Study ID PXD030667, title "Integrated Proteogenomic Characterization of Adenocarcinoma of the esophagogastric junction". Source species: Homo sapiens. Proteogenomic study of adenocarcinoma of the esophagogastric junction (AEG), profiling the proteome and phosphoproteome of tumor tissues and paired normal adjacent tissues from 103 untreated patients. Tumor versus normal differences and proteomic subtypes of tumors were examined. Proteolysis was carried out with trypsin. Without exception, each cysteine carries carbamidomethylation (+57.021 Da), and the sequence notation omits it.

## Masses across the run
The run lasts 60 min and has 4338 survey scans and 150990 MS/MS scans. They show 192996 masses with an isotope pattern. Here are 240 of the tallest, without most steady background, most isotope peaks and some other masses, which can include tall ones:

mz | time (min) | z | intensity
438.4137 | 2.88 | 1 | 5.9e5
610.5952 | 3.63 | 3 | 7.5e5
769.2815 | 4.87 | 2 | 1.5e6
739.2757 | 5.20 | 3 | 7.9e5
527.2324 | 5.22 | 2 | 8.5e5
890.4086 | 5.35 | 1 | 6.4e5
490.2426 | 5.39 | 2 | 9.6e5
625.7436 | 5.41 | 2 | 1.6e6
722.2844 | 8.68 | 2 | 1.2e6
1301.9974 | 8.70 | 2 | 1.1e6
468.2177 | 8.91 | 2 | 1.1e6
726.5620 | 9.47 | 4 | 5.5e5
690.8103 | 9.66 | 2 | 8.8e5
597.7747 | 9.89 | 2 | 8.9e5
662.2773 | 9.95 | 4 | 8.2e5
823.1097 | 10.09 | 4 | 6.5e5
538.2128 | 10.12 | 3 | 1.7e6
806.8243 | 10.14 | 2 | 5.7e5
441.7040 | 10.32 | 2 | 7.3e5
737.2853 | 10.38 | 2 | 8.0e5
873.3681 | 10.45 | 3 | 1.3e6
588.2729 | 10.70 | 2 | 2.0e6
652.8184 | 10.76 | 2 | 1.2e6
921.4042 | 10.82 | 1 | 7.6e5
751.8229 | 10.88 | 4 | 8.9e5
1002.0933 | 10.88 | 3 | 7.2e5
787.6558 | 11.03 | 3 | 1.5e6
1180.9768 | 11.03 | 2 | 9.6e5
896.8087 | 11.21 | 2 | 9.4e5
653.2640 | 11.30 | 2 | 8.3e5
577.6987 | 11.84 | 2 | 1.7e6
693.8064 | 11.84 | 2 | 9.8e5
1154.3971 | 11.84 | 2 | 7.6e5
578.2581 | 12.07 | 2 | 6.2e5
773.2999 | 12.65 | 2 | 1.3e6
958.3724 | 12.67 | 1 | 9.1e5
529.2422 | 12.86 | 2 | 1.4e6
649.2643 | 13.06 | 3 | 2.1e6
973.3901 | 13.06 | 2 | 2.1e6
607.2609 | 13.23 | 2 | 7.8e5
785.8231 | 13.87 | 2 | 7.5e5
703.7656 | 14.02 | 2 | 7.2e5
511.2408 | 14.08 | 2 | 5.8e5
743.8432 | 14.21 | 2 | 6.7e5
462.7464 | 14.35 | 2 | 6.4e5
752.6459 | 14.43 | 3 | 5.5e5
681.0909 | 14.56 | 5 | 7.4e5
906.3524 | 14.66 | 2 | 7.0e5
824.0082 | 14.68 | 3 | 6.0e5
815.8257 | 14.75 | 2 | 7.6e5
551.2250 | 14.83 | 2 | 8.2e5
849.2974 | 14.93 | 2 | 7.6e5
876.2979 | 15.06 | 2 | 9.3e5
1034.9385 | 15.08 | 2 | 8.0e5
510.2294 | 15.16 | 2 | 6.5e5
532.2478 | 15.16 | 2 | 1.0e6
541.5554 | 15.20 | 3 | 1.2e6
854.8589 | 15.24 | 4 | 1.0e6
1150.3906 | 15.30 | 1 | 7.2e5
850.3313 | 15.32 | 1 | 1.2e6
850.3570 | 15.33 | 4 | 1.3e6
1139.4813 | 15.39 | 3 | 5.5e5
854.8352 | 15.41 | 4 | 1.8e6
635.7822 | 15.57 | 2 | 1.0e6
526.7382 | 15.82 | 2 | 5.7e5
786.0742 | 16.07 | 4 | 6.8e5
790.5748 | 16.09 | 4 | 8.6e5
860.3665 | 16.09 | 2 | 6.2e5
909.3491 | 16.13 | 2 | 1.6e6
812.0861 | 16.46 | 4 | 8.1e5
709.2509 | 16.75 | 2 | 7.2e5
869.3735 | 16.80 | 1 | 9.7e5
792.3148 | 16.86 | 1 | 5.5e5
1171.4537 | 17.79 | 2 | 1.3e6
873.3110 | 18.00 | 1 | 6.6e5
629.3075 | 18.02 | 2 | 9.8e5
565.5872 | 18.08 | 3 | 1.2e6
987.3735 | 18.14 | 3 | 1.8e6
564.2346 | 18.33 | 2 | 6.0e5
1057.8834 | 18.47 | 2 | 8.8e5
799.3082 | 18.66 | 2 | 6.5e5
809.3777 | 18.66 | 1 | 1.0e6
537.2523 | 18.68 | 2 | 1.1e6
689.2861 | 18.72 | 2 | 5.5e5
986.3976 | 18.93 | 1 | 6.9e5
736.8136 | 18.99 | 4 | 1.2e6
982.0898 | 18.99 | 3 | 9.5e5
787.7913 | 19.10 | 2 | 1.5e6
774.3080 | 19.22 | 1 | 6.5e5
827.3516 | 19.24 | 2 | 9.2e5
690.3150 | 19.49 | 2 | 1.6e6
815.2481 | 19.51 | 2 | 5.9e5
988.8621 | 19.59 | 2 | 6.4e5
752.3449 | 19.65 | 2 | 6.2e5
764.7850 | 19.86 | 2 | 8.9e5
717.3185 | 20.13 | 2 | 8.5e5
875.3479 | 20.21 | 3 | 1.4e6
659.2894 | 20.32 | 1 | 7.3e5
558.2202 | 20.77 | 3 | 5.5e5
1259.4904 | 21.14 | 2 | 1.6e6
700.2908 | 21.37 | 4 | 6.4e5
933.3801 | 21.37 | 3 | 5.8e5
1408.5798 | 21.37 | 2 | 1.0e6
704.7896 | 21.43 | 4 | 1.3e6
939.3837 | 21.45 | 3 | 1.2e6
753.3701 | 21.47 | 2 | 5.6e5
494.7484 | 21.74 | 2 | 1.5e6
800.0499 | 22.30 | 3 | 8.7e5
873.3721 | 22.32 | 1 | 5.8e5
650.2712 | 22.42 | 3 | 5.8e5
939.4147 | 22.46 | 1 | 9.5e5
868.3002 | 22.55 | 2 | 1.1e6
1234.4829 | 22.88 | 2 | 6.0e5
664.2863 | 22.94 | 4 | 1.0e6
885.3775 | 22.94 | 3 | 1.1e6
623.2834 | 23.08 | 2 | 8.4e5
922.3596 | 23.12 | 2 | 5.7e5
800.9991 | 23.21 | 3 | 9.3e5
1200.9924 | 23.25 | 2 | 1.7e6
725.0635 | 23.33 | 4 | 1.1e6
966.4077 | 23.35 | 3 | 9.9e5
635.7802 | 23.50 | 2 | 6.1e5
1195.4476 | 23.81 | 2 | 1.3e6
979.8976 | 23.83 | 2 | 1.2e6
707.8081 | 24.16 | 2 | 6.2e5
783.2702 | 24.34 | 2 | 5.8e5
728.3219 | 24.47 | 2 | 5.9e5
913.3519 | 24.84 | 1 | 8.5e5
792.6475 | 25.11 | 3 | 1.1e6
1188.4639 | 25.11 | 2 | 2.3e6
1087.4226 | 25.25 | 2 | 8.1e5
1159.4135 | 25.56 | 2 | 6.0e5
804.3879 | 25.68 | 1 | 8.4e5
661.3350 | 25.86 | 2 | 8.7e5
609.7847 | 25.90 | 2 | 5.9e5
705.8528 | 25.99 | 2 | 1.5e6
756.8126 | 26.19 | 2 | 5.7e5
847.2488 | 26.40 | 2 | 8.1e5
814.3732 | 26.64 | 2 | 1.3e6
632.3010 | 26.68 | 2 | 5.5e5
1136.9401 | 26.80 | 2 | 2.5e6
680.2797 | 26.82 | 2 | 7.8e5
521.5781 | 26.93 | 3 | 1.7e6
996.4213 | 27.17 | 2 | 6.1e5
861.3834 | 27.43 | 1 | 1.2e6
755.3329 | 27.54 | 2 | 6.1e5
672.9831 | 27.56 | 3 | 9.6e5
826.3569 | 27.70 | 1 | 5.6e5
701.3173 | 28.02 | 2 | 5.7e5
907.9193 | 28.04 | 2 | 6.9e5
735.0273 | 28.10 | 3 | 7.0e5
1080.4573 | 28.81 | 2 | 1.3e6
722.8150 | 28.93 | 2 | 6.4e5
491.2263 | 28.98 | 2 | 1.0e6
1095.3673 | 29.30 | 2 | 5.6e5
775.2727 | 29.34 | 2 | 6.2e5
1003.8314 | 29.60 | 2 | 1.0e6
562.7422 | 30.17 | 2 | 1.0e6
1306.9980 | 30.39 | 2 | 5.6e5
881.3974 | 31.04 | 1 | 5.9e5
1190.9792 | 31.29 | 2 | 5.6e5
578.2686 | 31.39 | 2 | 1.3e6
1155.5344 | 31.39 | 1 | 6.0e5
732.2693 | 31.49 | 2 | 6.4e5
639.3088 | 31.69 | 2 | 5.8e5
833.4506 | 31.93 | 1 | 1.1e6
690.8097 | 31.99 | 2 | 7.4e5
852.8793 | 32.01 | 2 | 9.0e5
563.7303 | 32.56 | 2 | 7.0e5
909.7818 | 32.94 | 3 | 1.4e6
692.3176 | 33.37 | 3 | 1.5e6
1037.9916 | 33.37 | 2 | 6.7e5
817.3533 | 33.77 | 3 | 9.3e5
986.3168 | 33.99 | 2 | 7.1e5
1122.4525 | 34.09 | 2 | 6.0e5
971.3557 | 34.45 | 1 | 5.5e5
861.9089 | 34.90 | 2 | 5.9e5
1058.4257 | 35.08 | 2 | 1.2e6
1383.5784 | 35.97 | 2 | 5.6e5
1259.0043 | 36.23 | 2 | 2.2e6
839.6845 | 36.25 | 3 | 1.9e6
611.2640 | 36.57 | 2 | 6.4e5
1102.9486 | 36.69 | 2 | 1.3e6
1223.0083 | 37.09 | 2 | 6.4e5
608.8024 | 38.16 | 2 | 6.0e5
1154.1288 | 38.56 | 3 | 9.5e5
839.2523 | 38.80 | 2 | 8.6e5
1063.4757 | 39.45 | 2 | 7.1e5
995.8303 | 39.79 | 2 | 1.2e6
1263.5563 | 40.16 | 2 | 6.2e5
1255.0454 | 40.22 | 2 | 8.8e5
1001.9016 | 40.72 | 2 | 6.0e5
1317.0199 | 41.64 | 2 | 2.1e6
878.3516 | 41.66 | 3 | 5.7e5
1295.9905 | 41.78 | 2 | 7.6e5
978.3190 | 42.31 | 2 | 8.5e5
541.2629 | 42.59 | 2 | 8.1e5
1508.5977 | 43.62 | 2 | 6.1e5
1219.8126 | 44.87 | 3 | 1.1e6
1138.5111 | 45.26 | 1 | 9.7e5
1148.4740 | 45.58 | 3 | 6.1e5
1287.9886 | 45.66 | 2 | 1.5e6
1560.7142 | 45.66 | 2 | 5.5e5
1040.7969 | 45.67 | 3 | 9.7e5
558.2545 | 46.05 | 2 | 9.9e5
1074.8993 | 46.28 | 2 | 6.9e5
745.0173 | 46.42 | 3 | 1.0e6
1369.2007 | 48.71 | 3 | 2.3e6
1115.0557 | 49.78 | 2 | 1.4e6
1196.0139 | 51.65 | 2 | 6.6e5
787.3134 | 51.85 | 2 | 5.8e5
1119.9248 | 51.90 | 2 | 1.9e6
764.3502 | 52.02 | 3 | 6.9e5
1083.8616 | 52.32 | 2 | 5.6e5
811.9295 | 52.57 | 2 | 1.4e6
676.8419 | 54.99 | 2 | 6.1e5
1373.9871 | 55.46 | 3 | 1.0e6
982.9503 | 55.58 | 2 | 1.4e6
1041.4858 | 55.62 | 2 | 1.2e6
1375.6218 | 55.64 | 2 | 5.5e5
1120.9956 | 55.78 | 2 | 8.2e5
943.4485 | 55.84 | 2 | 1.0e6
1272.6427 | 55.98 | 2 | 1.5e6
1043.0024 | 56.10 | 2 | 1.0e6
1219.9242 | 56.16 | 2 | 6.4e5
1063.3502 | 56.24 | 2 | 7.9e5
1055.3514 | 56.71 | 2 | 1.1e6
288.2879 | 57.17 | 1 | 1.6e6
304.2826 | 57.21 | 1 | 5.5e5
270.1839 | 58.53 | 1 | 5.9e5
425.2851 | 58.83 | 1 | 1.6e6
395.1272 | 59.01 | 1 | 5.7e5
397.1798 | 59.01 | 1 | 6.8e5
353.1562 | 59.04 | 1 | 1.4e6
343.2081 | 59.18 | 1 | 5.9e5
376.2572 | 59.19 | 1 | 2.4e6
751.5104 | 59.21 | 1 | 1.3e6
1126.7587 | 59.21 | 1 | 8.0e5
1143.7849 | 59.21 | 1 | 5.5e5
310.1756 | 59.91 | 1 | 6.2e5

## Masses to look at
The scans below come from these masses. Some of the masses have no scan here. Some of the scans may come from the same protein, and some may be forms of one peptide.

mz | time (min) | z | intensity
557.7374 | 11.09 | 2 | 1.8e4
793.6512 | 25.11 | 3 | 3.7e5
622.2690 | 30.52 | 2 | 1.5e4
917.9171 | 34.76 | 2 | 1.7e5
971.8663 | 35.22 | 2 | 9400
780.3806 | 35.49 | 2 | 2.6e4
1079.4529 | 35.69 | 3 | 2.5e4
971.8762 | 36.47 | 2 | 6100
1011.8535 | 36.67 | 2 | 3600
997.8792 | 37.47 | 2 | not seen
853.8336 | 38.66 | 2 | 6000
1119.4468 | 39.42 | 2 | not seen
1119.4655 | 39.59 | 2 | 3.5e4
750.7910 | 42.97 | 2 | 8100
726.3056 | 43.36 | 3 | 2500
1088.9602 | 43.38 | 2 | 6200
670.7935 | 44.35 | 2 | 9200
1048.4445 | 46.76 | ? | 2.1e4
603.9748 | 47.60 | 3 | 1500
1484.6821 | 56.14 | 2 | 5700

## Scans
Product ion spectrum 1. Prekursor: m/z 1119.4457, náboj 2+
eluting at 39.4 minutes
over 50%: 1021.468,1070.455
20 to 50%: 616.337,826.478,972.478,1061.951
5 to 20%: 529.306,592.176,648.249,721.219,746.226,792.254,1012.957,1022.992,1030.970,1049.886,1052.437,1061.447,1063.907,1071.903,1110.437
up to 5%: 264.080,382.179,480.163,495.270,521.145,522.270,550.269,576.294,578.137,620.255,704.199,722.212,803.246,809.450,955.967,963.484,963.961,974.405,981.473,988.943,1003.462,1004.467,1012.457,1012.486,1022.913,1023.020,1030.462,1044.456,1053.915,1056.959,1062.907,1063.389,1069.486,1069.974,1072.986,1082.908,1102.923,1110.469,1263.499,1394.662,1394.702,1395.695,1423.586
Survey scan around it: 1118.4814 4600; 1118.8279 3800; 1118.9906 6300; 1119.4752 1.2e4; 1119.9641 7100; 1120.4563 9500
Leading candidate: S[+79.9663]RSS[+79.9663]S[+79.9663]VGSSSSYPISPAVSR (40%) / S[+79.9663]RS[+79.9663]SS[+79.9663]VGSSSSYPISPAVSR (35%) / SRS[+79.9663]S[+79.9663]S[+79.9663]VGSSSSYPISPAVSR (10%)
Source protein: Plectin (PLEC, Q15149)
Identified fragments for the first candidate: precursor-H3PO4 2+ (1070.455) | y8 (826.478) | y6 (616.337) | y5 (529.306) | b6-H3PO4 (746.226) | precursor-H2O 2+ (1110.437) | b4-H3PO4 (480.163) | y14 isotope (1395.695) | y14 (1394.702) | b7-H3PO4 (803.246) | b4 (578.137) | y8-NH3 (809.450)

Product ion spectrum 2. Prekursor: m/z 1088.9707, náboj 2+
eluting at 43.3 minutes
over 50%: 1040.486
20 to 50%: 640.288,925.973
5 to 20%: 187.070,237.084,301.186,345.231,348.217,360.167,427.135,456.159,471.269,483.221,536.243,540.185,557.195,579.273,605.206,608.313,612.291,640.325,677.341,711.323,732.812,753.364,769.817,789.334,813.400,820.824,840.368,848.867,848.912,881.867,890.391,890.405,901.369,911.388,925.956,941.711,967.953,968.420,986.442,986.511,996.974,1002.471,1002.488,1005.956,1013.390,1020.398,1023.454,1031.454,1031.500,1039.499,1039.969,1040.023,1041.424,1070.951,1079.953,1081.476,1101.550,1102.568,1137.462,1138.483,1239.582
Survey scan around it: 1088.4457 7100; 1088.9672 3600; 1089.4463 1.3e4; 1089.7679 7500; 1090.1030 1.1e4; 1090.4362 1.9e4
Leading candidate: DALDGPAAEAEPEHS[+79.9663]FDGLR (99%)
Source protein: Plectin (PLEC, Q15149)
Identified fragments: b7 (640.288) | b8 (711.323) | y7-H3PO4 (813.400) | precursor-H3PO4 2+ (1039.969) | y9-H3PO4 (1039.499) | y16 2+ (881.867) | y7 (911.388) | a7 (612.291) | b9 (840.368) | precursor-H2O 2+ (1079.953) | y9 (1137.462) | y11-H3PO4 (1239.582) | b2 (187.070) | y17-H3PO4 2+ (890.405) | y19 2+ (1031.454)

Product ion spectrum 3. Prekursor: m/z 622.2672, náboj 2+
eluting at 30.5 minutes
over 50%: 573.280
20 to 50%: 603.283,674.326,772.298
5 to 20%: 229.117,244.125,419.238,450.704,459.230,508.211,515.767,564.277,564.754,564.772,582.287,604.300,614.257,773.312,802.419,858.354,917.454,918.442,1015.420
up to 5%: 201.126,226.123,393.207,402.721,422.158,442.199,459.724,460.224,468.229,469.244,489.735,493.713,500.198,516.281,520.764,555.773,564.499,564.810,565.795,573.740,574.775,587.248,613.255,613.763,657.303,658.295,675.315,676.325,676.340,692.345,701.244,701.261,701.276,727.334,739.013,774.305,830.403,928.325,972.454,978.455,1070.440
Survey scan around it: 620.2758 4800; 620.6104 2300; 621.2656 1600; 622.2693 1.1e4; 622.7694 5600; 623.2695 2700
Leading candidate: DLDKADS[+79.9663]MIR (99%)
Source protein: Plectin (PLEC, Q15149)
Identified fragments: precursor-H3PO4 2+ (573.280) | y6-H3PO4 (674.326) | y6 (772.298) | y5-H3PO4 (603.283) | y8 2+ (508.211) | y7-H3PO4 (802.419) | y9-H3PO4 2+ (515.767) | y8-H3PO4 (917.454) | y8-H3PO4 2+ (459.230) | y3 (419.238) | y7 2+ (450.704) | int(DK) (244.125) | y8 (1015.420) | b8-H3PO4 (858.354) | b2 (229.117) | y9 2+ (564.754) | b6 (658.295) | y5 (701.261) | precursor-NH3 2+ (613.763) | precursor-H2O 2+ (613.255)

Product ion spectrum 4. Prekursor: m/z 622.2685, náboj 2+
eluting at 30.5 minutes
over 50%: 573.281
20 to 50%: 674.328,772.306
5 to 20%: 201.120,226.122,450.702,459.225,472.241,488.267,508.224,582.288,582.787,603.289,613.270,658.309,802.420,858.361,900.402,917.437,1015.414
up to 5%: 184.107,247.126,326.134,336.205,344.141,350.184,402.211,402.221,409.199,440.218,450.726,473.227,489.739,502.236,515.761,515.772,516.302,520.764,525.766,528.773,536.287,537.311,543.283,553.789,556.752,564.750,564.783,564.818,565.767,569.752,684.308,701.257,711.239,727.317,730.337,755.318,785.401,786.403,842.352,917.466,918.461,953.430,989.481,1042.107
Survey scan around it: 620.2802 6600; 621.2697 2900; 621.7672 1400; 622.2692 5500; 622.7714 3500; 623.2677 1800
Same precursor as scan 3 and at about the same time. Shared peaks include scan 3's b6, y5, y6, y7 2+, y8, y8 2+ and y9 2+.
Leading candidate: DLDKADS[+79.9663]MIR (99%)
Source protein: Plectin (PLEC, Q15149)
Identified fragments: precursor-H3PO4 2+ (573.281) | y6-H3PO4 (674.328) | y6 (772.306) | y5-H3PO4 (603.289) | y8-H3PO4 2+ (459.225) | a2 (201.120) | y7-H3PO4 (802.420) | y8 (1015.414) | y8 2+ (508.224) | b6 (658.309) | y8-H3PO4 (917.437) | precursor-H2O 2+ (613.270) | b4 (472.241) | y7 2+ (450.702) | y7 (900.402) | b8-H3PO4 (858.361) | y4-H3PO4 (488.267) | b3 (344.141) | y3-NH3 (402.221) | y5 (701.257) | b5 (543.283) | b7-H3PO4 (727.317) | b3-H2O (326.134) | y9 2+ (564.750) | y9-H3PO4 2+ (515.772)

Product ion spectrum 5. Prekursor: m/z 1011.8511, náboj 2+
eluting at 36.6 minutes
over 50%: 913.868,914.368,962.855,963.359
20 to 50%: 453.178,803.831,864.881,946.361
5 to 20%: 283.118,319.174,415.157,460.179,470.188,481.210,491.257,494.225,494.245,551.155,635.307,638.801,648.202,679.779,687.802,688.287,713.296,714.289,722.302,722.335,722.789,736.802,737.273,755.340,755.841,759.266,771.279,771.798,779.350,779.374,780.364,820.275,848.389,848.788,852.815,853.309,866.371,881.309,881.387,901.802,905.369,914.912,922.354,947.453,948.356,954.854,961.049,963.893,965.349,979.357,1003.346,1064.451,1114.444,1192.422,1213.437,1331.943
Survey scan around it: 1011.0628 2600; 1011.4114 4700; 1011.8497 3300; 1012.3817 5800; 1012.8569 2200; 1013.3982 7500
Leading candidate: GYYS[+79.9663]PYS[+79.9663]VS[+79.9663]GSGSTAGSR (85%) / GYYS[+79.9663]PYS[+79.9663]VSGS[+79.9663]GSTAGSR (10%)
Source protein: Plectin (PLEC, Q15149)
Identified fragments for the first candidate: precursor-H3PO4 2+ isotope (963.359) | precursor-H3PO4 2+ (962.855) | y10 (946.361) | b4-H3PO4 (453.178) | y7 (635.307) | y5 (491.257) | y16-H3PO4 2+ isotope (853.309) | y14-H3PO4 2+ (687.802) | b6-H3PO4 (713.296) | y10-H3PO4 (848.389) | y12-H3PO4 (1114.444) | b8-H3PO4 (979.357) | b4 (551.155) | y15-H3PO4 2+ (771.279) | y8 (722.335) | y11-H3PO4 (947.453) | y16-H3PO4 2+ (852.815) | precursor-NH3 2+ (1003.346) | y3 (319.174) | b5 (648.202) | y16 2+ (901.802) | y9 (779.374) | y15 2+ (820.275)

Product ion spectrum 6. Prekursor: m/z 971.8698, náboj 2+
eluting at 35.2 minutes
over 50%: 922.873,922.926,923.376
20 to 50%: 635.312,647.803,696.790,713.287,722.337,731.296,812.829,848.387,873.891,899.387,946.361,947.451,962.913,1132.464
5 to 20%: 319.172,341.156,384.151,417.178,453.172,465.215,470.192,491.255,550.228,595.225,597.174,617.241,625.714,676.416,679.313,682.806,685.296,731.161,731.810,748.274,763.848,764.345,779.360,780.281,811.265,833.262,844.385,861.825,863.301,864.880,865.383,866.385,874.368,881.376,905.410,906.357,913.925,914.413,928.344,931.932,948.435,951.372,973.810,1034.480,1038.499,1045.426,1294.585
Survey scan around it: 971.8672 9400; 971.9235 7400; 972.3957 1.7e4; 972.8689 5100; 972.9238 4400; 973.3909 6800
Compared with scan 5, the neutral mass is about 79.96 Da lighter. Recurring here: that scan's y3, y5, y7, y8, y9 and y10. Moved by the same mass, divided by the ion's charge: scan 5's y15 2+ to 780.281, y16 2+ to 861.825.
Leading candidate: GYYS[+79.9663]PYSVS[+79.9663]GSGSTAGSR (99%)
Source protein: Plectin (PLEC, Q15149)
Identified fragments: precursor-H3PO4 2+ isotope (923.376) | precursor-H3PO4 2+ (922.873) | y10 (946.361) | y10-H3PO4 (848.387) | y11-H3PO4 (947.451) | y16-H3PO4 2+ (812.829) | y14-H3PO4 2+ (647.803) | y7 (635.312) | b8-H3PO4 (899.387) | b6-H3PO4 (713.287) | y15-H3PO4 2+ (731.296) | y12 (1132.464) | y14 2+ (696.790) | y8 (722.337) | b4-H3PO4 (453.172) | b6 (811.265) | y12-H3PO4 (1034.480) | y3 (319.172) | y9 (779.360) | y11 (1045.426) | y16 2+ (861.825) | b5-H3PO4 (550.228) | y15 2+ (780.281) | b3 (384.151) | y5 (491.255) | y10-H2O (928.344) | y14-H3PO4 (1294.585)

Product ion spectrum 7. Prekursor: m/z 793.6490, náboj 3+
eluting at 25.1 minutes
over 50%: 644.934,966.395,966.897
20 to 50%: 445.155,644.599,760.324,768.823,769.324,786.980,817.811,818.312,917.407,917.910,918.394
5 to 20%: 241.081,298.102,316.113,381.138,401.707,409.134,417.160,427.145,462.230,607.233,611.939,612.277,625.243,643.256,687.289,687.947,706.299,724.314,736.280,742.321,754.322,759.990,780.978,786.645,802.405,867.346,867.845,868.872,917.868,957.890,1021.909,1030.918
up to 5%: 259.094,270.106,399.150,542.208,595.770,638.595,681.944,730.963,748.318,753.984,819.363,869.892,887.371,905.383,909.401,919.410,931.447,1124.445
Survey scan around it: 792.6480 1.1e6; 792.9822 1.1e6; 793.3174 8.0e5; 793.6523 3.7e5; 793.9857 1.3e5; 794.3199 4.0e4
Leading candidate: no reliable match

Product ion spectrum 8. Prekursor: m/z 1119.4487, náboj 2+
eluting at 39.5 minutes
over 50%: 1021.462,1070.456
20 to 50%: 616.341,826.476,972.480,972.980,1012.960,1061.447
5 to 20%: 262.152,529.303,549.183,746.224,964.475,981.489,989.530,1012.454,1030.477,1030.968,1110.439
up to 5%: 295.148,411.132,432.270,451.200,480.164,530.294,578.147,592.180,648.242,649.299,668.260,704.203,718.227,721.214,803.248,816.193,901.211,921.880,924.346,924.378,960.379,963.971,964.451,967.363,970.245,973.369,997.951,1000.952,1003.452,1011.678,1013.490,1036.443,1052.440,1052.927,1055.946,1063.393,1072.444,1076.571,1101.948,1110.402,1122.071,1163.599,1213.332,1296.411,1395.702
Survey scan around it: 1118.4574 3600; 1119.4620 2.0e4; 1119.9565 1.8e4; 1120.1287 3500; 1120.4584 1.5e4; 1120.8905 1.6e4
Leading candidate: S[+79.9663]RSS[+79.9663]S[+79.9663]VGSSSSYPISPAVSR (55%) / S[+79.9663]RS[+79.9663]SS[+79.9663]VGSSSSYPISPAVSR (20%) / SRS[+79.9663]S[+79.9663]S[+79.9663]VGSSSSYPISPAVSR (15%) / S[+79.9663]RS[+79.9663]S[+79.9663]SVGSSSSYPISPAVSR (5%)
Source protein: Plectin (PLEC, Q15149)
Identified fragments for the first candidate: precursor-H3PO4 2+ (1070.456) | y8 (826.476) | y6 (616.341) | b6-H3PO4 (746.224) | y5 (529.303) | precursor-H2O 2+ (1110.439) | y2 (262.152) | y9 (989.530) | b7-H3PO4 (803.248) | b8-H2O (970.245) | b4 (578.147) | y10 (1076.571) | b3 (411.132) | y11 (1163.599) | b4-H3PO4 (480.164) | b7 (901.211)

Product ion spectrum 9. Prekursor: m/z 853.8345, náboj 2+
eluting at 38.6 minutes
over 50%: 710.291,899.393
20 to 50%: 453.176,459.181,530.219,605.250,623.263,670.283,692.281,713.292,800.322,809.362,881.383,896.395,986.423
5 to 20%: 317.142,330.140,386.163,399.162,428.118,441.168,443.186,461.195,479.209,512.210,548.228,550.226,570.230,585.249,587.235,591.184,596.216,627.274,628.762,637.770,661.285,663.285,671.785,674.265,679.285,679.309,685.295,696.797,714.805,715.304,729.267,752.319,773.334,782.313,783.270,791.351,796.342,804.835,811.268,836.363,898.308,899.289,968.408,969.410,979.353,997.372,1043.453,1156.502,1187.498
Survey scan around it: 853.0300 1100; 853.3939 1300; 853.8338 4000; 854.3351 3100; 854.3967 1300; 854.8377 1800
Against scan 6, this peptide measures about 236.07 Da lighter. The peaks in common include that scan's b6. Shifted by that mass: scan 6's y10 to 710.291 (y9 here), y11 to 809.362 (y10 here), y12 to 896.395 (y11 here).
Leading candidate: GYYS[+79.9663]PYSVSGSGSTAGS (95%)
Source protein: Plectin (PLEC, Q15149)
Identified fragments: y9 (710.291) | b8-H3PO4 (899.393) | b6-H3PO4 (713.292) | y8 (623.263) | y11 (896.395) | b7-H3PO4 (800.322) | y10 (809.362) | b4-H3PO4 (453.176) | y8-H2O (605.250) | y9-H2O (692.281) | b9-H3PO4 (986.423) | y13 (1156.502) | b5-H3PO4 (550.226) | y7-H2O (548.228) | a6 (783.270) | b8-H2O (979.353) | int(YS[+79.9663]P) (428.118) | y6 (479.209) | b8 (997.372) | b6 (811.268) | y10-H2O (791.351) | int(YYS[+79.9663]P) (591.184) | y4-H2O (317.142) | b7 (898.308) | b10-H3PO4 (1043.453) | y6-H2O (461.195) | b12-H3PO4 (1187.498)

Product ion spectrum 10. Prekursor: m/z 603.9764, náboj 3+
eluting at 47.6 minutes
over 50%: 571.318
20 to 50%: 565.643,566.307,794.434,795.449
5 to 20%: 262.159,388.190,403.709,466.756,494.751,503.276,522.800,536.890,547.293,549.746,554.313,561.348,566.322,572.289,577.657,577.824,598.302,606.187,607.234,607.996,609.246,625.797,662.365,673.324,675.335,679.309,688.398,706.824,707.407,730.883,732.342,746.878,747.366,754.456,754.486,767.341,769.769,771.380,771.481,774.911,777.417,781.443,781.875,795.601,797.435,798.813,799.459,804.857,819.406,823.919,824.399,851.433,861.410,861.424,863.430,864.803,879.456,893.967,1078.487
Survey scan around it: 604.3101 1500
Leading candidate: LRS[+79.9663]LESLHSFVAAATK (95%)
Source protein: Plectin (PLEC, Q15149)
Identified fragments: precursor-H3PO4 3+ (571.318) | y8 (794.434) | y11 2+ (566.307) | b7-H3PO4 (781.443) | precursor-NH3 3+ (598.302) | b5 (679.309) | b14 2+ (781.875) | b10 2+ (625.797) | b9-H3PO4 2+ (503.276) | b11 2+ (675.335) | y10 2+ (522.800) | y8-NH3 (777.417) | y7 (707.407) | b7-H2O (861.424)

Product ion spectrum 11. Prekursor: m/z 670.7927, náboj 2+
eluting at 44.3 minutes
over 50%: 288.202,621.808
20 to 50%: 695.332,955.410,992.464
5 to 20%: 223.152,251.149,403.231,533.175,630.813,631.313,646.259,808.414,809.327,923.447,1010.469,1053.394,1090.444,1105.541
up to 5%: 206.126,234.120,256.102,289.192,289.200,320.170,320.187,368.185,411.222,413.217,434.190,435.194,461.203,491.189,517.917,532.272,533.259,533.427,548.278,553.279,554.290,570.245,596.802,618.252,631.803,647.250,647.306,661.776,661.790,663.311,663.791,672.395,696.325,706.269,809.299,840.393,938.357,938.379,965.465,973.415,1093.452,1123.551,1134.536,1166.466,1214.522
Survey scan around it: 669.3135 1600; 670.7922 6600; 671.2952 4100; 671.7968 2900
Leading candidate: HIS[+79.9663]DLYEDLR (99%)
Source protein: Plectin (PLEC, Q15149)
Identified fragments: precursor-H3PO4 2+ (621.808) | y2 (288.202) | y8-H3PO4 (992.464) | y5 (695.332) | b8-H3PO4 (955.410) | y8 (1090.444) | y6 (808.414) | b8 (1053.394) | y7 (923.447) | y9-H3PO4 (1105.541) | y3 (403.231) | b6 (809.327) | a2 (223.152) | b5 (646.259) | b4 (533.175) | b2 (251.149) | precursor-H2O 2+ (661.790) | b5-H3PO4 (548.278) | b7-H3PO4 (840.393) | y9-H3PO4 2+ (553.279) | b3-H3PO4 (320.170) | b7 (938.357) | b4-H3PO4 (435.194) | b9 (1166.466) | y4 (532.272)

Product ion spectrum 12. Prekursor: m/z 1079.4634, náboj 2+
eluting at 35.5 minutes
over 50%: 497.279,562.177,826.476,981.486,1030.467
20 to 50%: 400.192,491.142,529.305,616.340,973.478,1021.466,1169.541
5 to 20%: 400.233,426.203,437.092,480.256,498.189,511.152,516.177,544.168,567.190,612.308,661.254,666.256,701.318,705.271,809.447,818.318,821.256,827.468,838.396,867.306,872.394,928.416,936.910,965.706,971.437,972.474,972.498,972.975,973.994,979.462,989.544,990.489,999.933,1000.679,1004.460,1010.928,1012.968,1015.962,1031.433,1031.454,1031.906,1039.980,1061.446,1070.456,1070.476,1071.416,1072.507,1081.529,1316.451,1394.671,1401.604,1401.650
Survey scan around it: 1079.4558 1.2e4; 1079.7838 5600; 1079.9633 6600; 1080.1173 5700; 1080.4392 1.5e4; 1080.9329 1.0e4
Leading candidate: SRSS[+79.9663]S[+79.9663]VGSSSSYPISPAVSR (40%) / S[+79.9663]RSSS[+79.9663]VGSSSSYPISPAVSR (20%) / SRS[+79.9663]SS[+79.9663]VGSSSSYPISPAVSR (20%)
Source protein: Plectin (PLEC, Q15149), if the peptide is right
Identified fragments for the first candidate: precursor-H3PO4 2+ (1030.467) | y8 (826.476) | y5 (529.305) | y6 (616.340) | b4-H3PO4 (400.192) | b6-H3PO4 (666.256) | precursor-H2O 2+ (1070.456) | y9 (989.544) | b5-H3PO4 (567.190) | y8-NH3 (809.447) | y9-NH3 (972.498) | y14 (1394.671) | b11-H3PO4 (1071.416) | b7 (821.256)

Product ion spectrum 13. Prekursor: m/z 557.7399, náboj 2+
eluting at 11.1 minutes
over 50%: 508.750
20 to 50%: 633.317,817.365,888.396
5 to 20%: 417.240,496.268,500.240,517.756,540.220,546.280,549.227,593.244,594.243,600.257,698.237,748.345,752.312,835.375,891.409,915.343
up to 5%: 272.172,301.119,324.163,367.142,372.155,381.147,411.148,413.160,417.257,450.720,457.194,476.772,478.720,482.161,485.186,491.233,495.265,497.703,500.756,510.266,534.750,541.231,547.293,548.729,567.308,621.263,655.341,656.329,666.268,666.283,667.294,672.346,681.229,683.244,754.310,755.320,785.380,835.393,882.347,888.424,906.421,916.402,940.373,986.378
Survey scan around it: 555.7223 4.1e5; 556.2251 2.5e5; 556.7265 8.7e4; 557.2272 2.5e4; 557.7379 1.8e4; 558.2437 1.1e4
Leading candidate: KAS[+79.9663]DSELER (99%)
Source protein: Plectin (PLEC, Q15149)
Identified fragments: precursor-H3PO4 2+ (508.750) | y8-H3PO4 (888.396) | y7-H3PO4 (817.365) | y5 (633.317) | y6 (748.345) | precursor-NH3 2+ (549.227) | y7 (915.343) | y4 (546.280) | b6 (698.237) | y3 (417.240) | b6-H3PO4 (600.257) | b4 (482.161) | b3 (367.142) | y8 (986.378) | b8 (940.373) | precursor-H2O 2+ (548.729) | y8-NH3 2+ (485.186)

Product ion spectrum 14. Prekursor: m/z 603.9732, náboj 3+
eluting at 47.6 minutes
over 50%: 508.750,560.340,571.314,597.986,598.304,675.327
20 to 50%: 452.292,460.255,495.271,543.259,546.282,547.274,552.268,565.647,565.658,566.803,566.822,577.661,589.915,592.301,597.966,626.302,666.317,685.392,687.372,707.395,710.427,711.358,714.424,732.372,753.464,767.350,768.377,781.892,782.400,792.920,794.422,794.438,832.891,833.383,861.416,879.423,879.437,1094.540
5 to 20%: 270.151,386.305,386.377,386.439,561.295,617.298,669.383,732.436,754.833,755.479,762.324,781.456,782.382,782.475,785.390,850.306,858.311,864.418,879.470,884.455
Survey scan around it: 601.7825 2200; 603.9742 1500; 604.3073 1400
Same precursor as scan 10 and at about the same time. The peaks in common include scan 10's b11 2+, b14 2+, y7 and y8.
Leading candidate: LRS[+79.9663]LESLHSFVAAATK (75%) / LRSLES[+79.9663]LHSFVAAATK (20%)
Source protein: Plectin (PLEC, Q15149)
Identified fragments for the first candidate: precursor-H3PO4 3+ (571.314) | y6 (560.340) | precursor-NH3 3+ (598.304) | precursor-H2O 3+ (597.986) | b11 2+ (675.327) | b8 2+ (508.750) | b9 2+ (552.268) | b14 2+ isotope (782.400) | b11-H2O 2+ (666.317) | b7-H2O (861.416) | y7 (707.395) | y8 (794.438) | b14 2+ (781.892) | b9-H2O 2+ (543.259) | b7 (879.437) | y13 2+ (687.372) | b4-H3PO4 (452.292) | b10-NH3 2+ (617.298) | b7-H3PO4 (781.456)

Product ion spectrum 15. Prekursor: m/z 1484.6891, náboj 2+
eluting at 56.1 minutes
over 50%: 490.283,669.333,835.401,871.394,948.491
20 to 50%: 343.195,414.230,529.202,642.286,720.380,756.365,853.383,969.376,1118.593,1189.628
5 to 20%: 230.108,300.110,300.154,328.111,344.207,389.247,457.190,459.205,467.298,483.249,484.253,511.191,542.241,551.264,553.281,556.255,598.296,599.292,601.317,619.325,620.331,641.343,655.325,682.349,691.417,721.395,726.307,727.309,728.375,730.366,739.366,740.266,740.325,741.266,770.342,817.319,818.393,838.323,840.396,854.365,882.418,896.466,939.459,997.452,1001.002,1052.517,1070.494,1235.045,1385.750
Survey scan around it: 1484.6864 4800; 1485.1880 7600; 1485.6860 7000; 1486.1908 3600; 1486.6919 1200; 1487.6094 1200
Leading candidate: TQLASWS[+79.9663]DPTEETGPVAGILDTETLEK (50%) / TQLAS[+79.9663]WSDPTEETGPVAGILDTETLEK (35%) / TQLASWSDPTEET[+79.9663]GPVAGILDTETLEK (15%)
Source protein: Plectin (PLEC, Q15149)
Identified fragments for the first candidate: y7 (835.401) | b8-H3PO4 (871.394) | b6-H2O (669.333) | y8 (948.491) | y4 (490.283) | b3 (343.195) | y10 (1118.593) | y11 (1189.628) | y6 (720.380) | b7-H3PO4 (756.365) | b8 (969.376) | b4 (414.230) | y5-H2O (601.317) | y3 (389.247) | y5 (619.325) | int(PTEE) (457.190) | y7-NH3 (818.393) | b5-H2O (483.249) | int(LDTE) (459.205) | y13 (1385.750)

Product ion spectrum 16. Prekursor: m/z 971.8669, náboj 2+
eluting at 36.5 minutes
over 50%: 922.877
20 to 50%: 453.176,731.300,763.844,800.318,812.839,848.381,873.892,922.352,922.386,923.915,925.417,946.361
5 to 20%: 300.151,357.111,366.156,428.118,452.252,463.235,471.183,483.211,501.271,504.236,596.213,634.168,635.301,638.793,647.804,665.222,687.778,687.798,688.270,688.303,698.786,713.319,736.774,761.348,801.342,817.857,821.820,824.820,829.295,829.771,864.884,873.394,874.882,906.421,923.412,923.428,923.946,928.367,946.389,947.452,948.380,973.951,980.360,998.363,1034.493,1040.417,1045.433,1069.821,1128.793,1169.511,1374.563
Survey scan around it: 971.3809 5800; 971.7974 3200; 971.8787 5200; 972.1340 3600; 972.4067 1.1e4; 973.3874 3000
Leading candidate: GYYS[+79.9663]PYSVSGS[+79.9663]GSTAGSR (45%) / GYYS[+79.9663]PYSVSGSGS[+79.9663]TAGSR (15%) / GYYS[+79.9663]PYSVSGSGSTAGS[+79.9663]R (15%) / GYYS[+79.9663]PYSVSGSGST[+79.9663]AGSR (5%)
Source protein: Plectin (PLEC, Q15149), if the peptide is right
Identified fragments for the first candidate: precursor-H3PO4 2+ (922.877) | y10 (946.361) | y10-H3PO4 (848.381) | y15-H3PO4 2+ (731.300) | b4-H3PO4 (453.176) | y16-H3PO4 2+ (812.839) | b7-H3PO4 (800.318) | y9-H3PO4 (761.348) | y11-H3PO4 (947.452) | y12-H3PO4 (1034.493) | y11 (1045.433) | y10-H2O (928.367) | y7 (635.301) | int(YS[+79.9663]P) (428.118) | y14-H3PO4 2+ (647.804) | y14-H2O (1374.563) | y14-H2O 2+ (687.778) | y14-NH3 2+ (688.270)

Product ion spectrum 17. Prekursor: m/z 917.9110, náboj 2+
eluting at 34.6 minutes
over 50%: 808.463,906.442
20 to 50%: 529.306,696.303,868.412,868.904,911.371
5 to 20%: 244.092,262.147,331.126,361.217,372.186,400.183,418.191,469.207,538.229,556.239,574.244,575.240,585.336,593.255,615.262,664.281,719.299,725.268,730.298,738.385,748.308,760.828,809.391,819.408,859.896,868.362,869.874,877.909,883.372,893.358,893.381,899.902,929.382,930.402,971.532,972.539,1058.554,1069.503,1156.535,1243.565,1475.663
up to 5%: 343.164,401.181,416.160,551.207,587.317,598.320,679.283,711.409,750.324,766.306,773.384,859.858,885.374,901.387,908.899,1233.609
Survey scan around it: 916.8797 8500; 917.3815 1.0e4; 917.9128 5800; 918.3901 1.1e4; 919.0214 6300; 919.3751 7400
Leading candidate: SSSVGSSSSYPIS[+79.9663]PAVSR (99%)
Source protein: Plectin (PLEC, Q15149)
Identified fragments: y8 (906.442) | y8-H3PO4 (808.463) | y5 (529.306) | y6 (696.303) | b10-H2O (911.371) | y9 (1069.503) | b7-H2O (574.244) | b3-H2O (244.092) | y2 (262.147) | b9-H2O (748.308) | y11 (1243.565) | b5-H2O (400.183) | y7 (809.391) | y10 (1156.535) | y9-H3PO4 isotope (972.539) | y9-H3PO4 (971.532) | y3 (361.217) | b10 (929.382) | y10-H3PO4 (1058.554) | b5 (418.191) | b4-H2O (343.164) | y7-H3PO4 (711.409) | precursor-H2O 2+ (908.899) | b8 (679.283) | a10 (901.387)

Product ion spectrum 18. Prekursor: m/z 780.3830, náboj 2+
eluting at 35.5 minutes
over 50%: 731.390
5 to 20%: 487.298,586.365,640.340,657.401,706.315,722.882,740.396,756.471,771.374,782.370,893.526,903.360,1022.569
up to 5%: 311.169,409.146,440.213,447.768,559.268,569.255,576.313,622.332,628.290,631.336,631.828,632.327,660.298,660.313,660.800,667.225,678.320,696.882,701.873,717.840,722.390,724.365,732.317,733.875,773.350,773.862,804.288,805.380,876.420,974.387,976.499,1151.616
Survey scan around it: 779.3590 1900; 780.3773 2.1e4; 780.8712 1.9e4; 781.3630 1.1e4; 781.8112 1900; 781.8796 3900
Leading candidate: S[+79.9663]LQEEHVAVAQLR (99%)
Source protein: Plectin (PLEC, Q15149)
Identified fragments: precursor-H3PO4 2+ (731.390) | y6 (657.401) | y7 (756.471) | y8 (893.526) | b6-H3PO4 (706.315) | y4 (487.298) | y11 2+ (640.340) | y9 (1022.569) | y5 (586.365) | precursor-H2O 2+ (771.374) | b7 (903.360) | b4-H3PO4 (440.213) | b7-H3PO4 (805.380) | b6 (804.288) | y12 2+ (696.882) | y10 (1151.616) | y10 2+ (576.313) | b5-H3PO4 (569.255) | y11-NH3 2+ isotope (632.327) | b3-H3PO4 (311.169) | y11-H2O 2+ (631.336) | b8-H3PO4 (876.420) | y11-NH3 2+ (631.828) | b8 (974.387) | b3 (409.146) | b5 (667.225)

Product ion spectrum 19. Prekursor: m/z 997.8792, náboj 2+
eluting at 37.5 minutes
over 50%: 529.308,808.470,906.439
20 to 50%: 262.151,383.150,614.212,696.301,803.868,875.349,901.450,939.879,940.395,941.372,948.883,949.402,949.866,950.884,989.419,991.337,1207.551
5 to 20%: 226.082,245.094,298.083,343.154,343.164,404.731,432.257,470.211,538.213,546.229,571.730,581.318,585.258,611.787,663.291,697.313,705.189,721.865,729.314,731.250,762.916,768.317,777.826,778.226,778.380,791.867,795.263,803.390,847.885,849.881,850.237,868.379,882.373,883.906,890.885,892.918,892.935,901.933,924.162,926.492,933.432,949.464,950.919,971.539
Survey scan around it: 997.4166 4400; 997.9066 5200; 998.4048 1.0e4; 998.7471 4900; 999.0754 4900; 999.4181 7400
Leading candidate: S[+79.9663]SSVGS[+79.9663]SSSYPIS[+79.9663]PAVSR (15%) / S[+79.9663]SSVGSS[+79.9663]SSYPIS[+79.9663]PAVSR (10%) / S[+79.9663]SSVGSSS[+79.9663]SYPIS[+79.9663]PAVSR (5%) / S[+79.9663]SSVGSSSS[+79.9663]YPIS[+79.9663]PAVSR (5%)
Source protein: Plectin (PLEC, Q15149), if the peptide is right
Identified fragments for the first candidate: y8 (906.439) | y5 (529.308) | y8-H3PO4 (808.470) | y6 (696.301) | y2 (262.151) | precursor-H3PO4 2+ (948.883) | b10-H3PO4 (991.337) | b4-H3PO4 (343.164) | y4 (432.257) | int(PIS[+79.9663]PA) (546.229) | y9-H3PO4 (971.539) | y14 2+ (777.826)

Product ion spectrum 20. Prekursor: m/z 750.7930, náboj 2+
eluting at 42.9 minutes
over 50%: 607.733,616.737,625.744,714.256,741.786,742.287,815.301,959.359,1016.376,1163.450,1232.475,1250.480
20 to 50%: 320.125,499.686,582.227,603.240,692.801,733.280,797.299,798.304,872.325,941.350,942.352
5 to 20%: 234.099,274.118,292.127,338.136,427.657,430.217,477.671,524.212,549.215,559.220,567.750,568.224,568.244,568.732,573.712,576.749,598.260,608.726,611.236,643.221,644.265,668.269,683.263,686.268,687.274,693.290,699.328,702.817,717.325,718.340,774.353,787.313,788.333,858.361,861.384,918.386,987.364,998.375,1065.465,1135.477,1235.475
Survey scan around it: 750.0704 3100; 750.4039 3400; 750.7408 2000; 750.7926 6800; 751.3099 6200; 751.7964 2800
Leading candidate: RGS[+79.9663]FDATGSGFSMT (99%)
Source protein: Plectin (PLEC, Q15149)
Identified fragments: b12-H2O 2+ (616.737) | b11 (1163.450) | b10 (1016.376) | b12-H2O (1232.475) | precursor-NH3 2+ (742.287) | precursor-H2O 2+ (741.786) | b12 (1250.480) | b12 2+ (625.744) | b9 (959.359) | b6 (714.256) | b7 (815.301) | b10-H2O 2+ (499.686) | b8 (872.325) | b9-H2O (941.350) | b7-H2O (797.299) | y3-H2O (320.125) | b11 2+ (582.227) | b7-H3PO4 (717.325) | int(SGF-H2O) (274.118) | b9-H3PO4 (861.384) | b5 (643.221) | b10-H2O (998.375) | b11-H3PO4 (1065.465) | y7-H2O (668.269) | y3 (338.136) | y5-H2O (524.212) | b11-NH3 2+ (573.712) | b12-H3PO4 2+ (576.749) | y7 (686.268) | a7 (787.313) | b4-H3PO4 (430.217) | y9 (858.361) | b8-H2O 2+ (427.657) | int(SGF) (292.127) | b8-H3PO4 (774.353)

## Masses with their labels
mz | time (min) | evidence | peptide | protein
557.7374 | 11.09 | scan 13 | KAS[+79.9663]DSELER | PLEC
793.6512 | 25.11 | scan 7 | unassigned | -
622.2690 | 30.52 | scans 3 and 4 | DLDKADS[+79.9663]MIR | PLEC
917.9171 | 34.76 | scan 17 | SSSVGSSSSYPIS[+79.9663]PAVSR | PLEC
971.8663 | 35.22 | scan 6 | GYYS[+79.9663]PYSVS[+79.9663]GSGSTAGSR | PLEC
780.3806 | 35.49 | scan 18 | S[+79.9663]LQEEHVAVAQLR | PLEC
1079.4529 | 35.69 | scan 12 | SRSS[+79.9663]S[+79.9663]VGSSSSYPISPAVSR (only a guess) | PLEC, if the peptide is right
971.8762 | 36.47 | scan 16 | GYYS[+79.9663]PYSVSGS[+79.9663]GSTAGSR (only a guess) | PLEC, if the peptide is right
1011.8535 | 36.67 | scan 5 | GYYS[+79.9663]PYS[+79.9663]VS[+79.9663]GSGSTAGSR (site uncertain) | PLEC
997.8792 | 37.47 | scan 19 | S[+79.9663]SSVGS[+79.9663]SSSYPIS[+79.9663]PAVSR (only a guess) | PLEC, if the peptide is right
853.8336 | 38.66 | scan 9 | GYYS[+79.9663]PYSVSGSGSTAGS | PLEC
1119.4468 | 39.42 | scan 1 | S[+79.9663]RSS[+79.9663]S[+79.9663]VGSSSSYPISPAVSR (site uncertain) | PLEC
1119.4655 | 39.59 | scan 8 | S[+79.9663]RSS[+79.9663]S[+79.9663]VGSSSSYPISPAVSR (site uncertain) | PLEC
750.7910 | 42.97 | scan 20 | RGS[+79.9663]FDATGSGFSMT | PLEC
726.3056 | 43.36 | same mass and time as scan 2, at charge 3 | DALDGPAAEAEPEHS[+79.9663]FDGLR | PLEC
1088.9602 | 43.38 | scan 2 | DALDGPAAEAEPEHS[+79.9663]FDGLR | PLEC
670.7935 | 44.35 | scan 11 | HIS[+79.9663]DLYEDLR | PLEC
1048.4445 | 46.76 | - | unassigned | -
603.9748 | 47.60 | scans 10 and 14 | LRS[+79.9663]LESLHSFVAAATK | PLEC
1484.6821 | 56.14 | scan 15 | TQLASWS[+79.9663]DPTEETGPVAGILDTETLEK (site uncertain) | PLEC

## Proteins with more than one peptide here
- Scans 1, 2, 3, 4, 5, 6, 8, 9, 10, 11, 13, 14, 15, 17, 18 and 20: 12 peptides of Plectin (PLEC, Q15149). These scans cover residues 199-208, 578-587, 749-764, 1732-1744, 2037-2045, 2768-2787, 4382-4428, 4610-4627 and 4640-4653 of its 4684 residues. Scans 12, 16 and 19 may belong here too.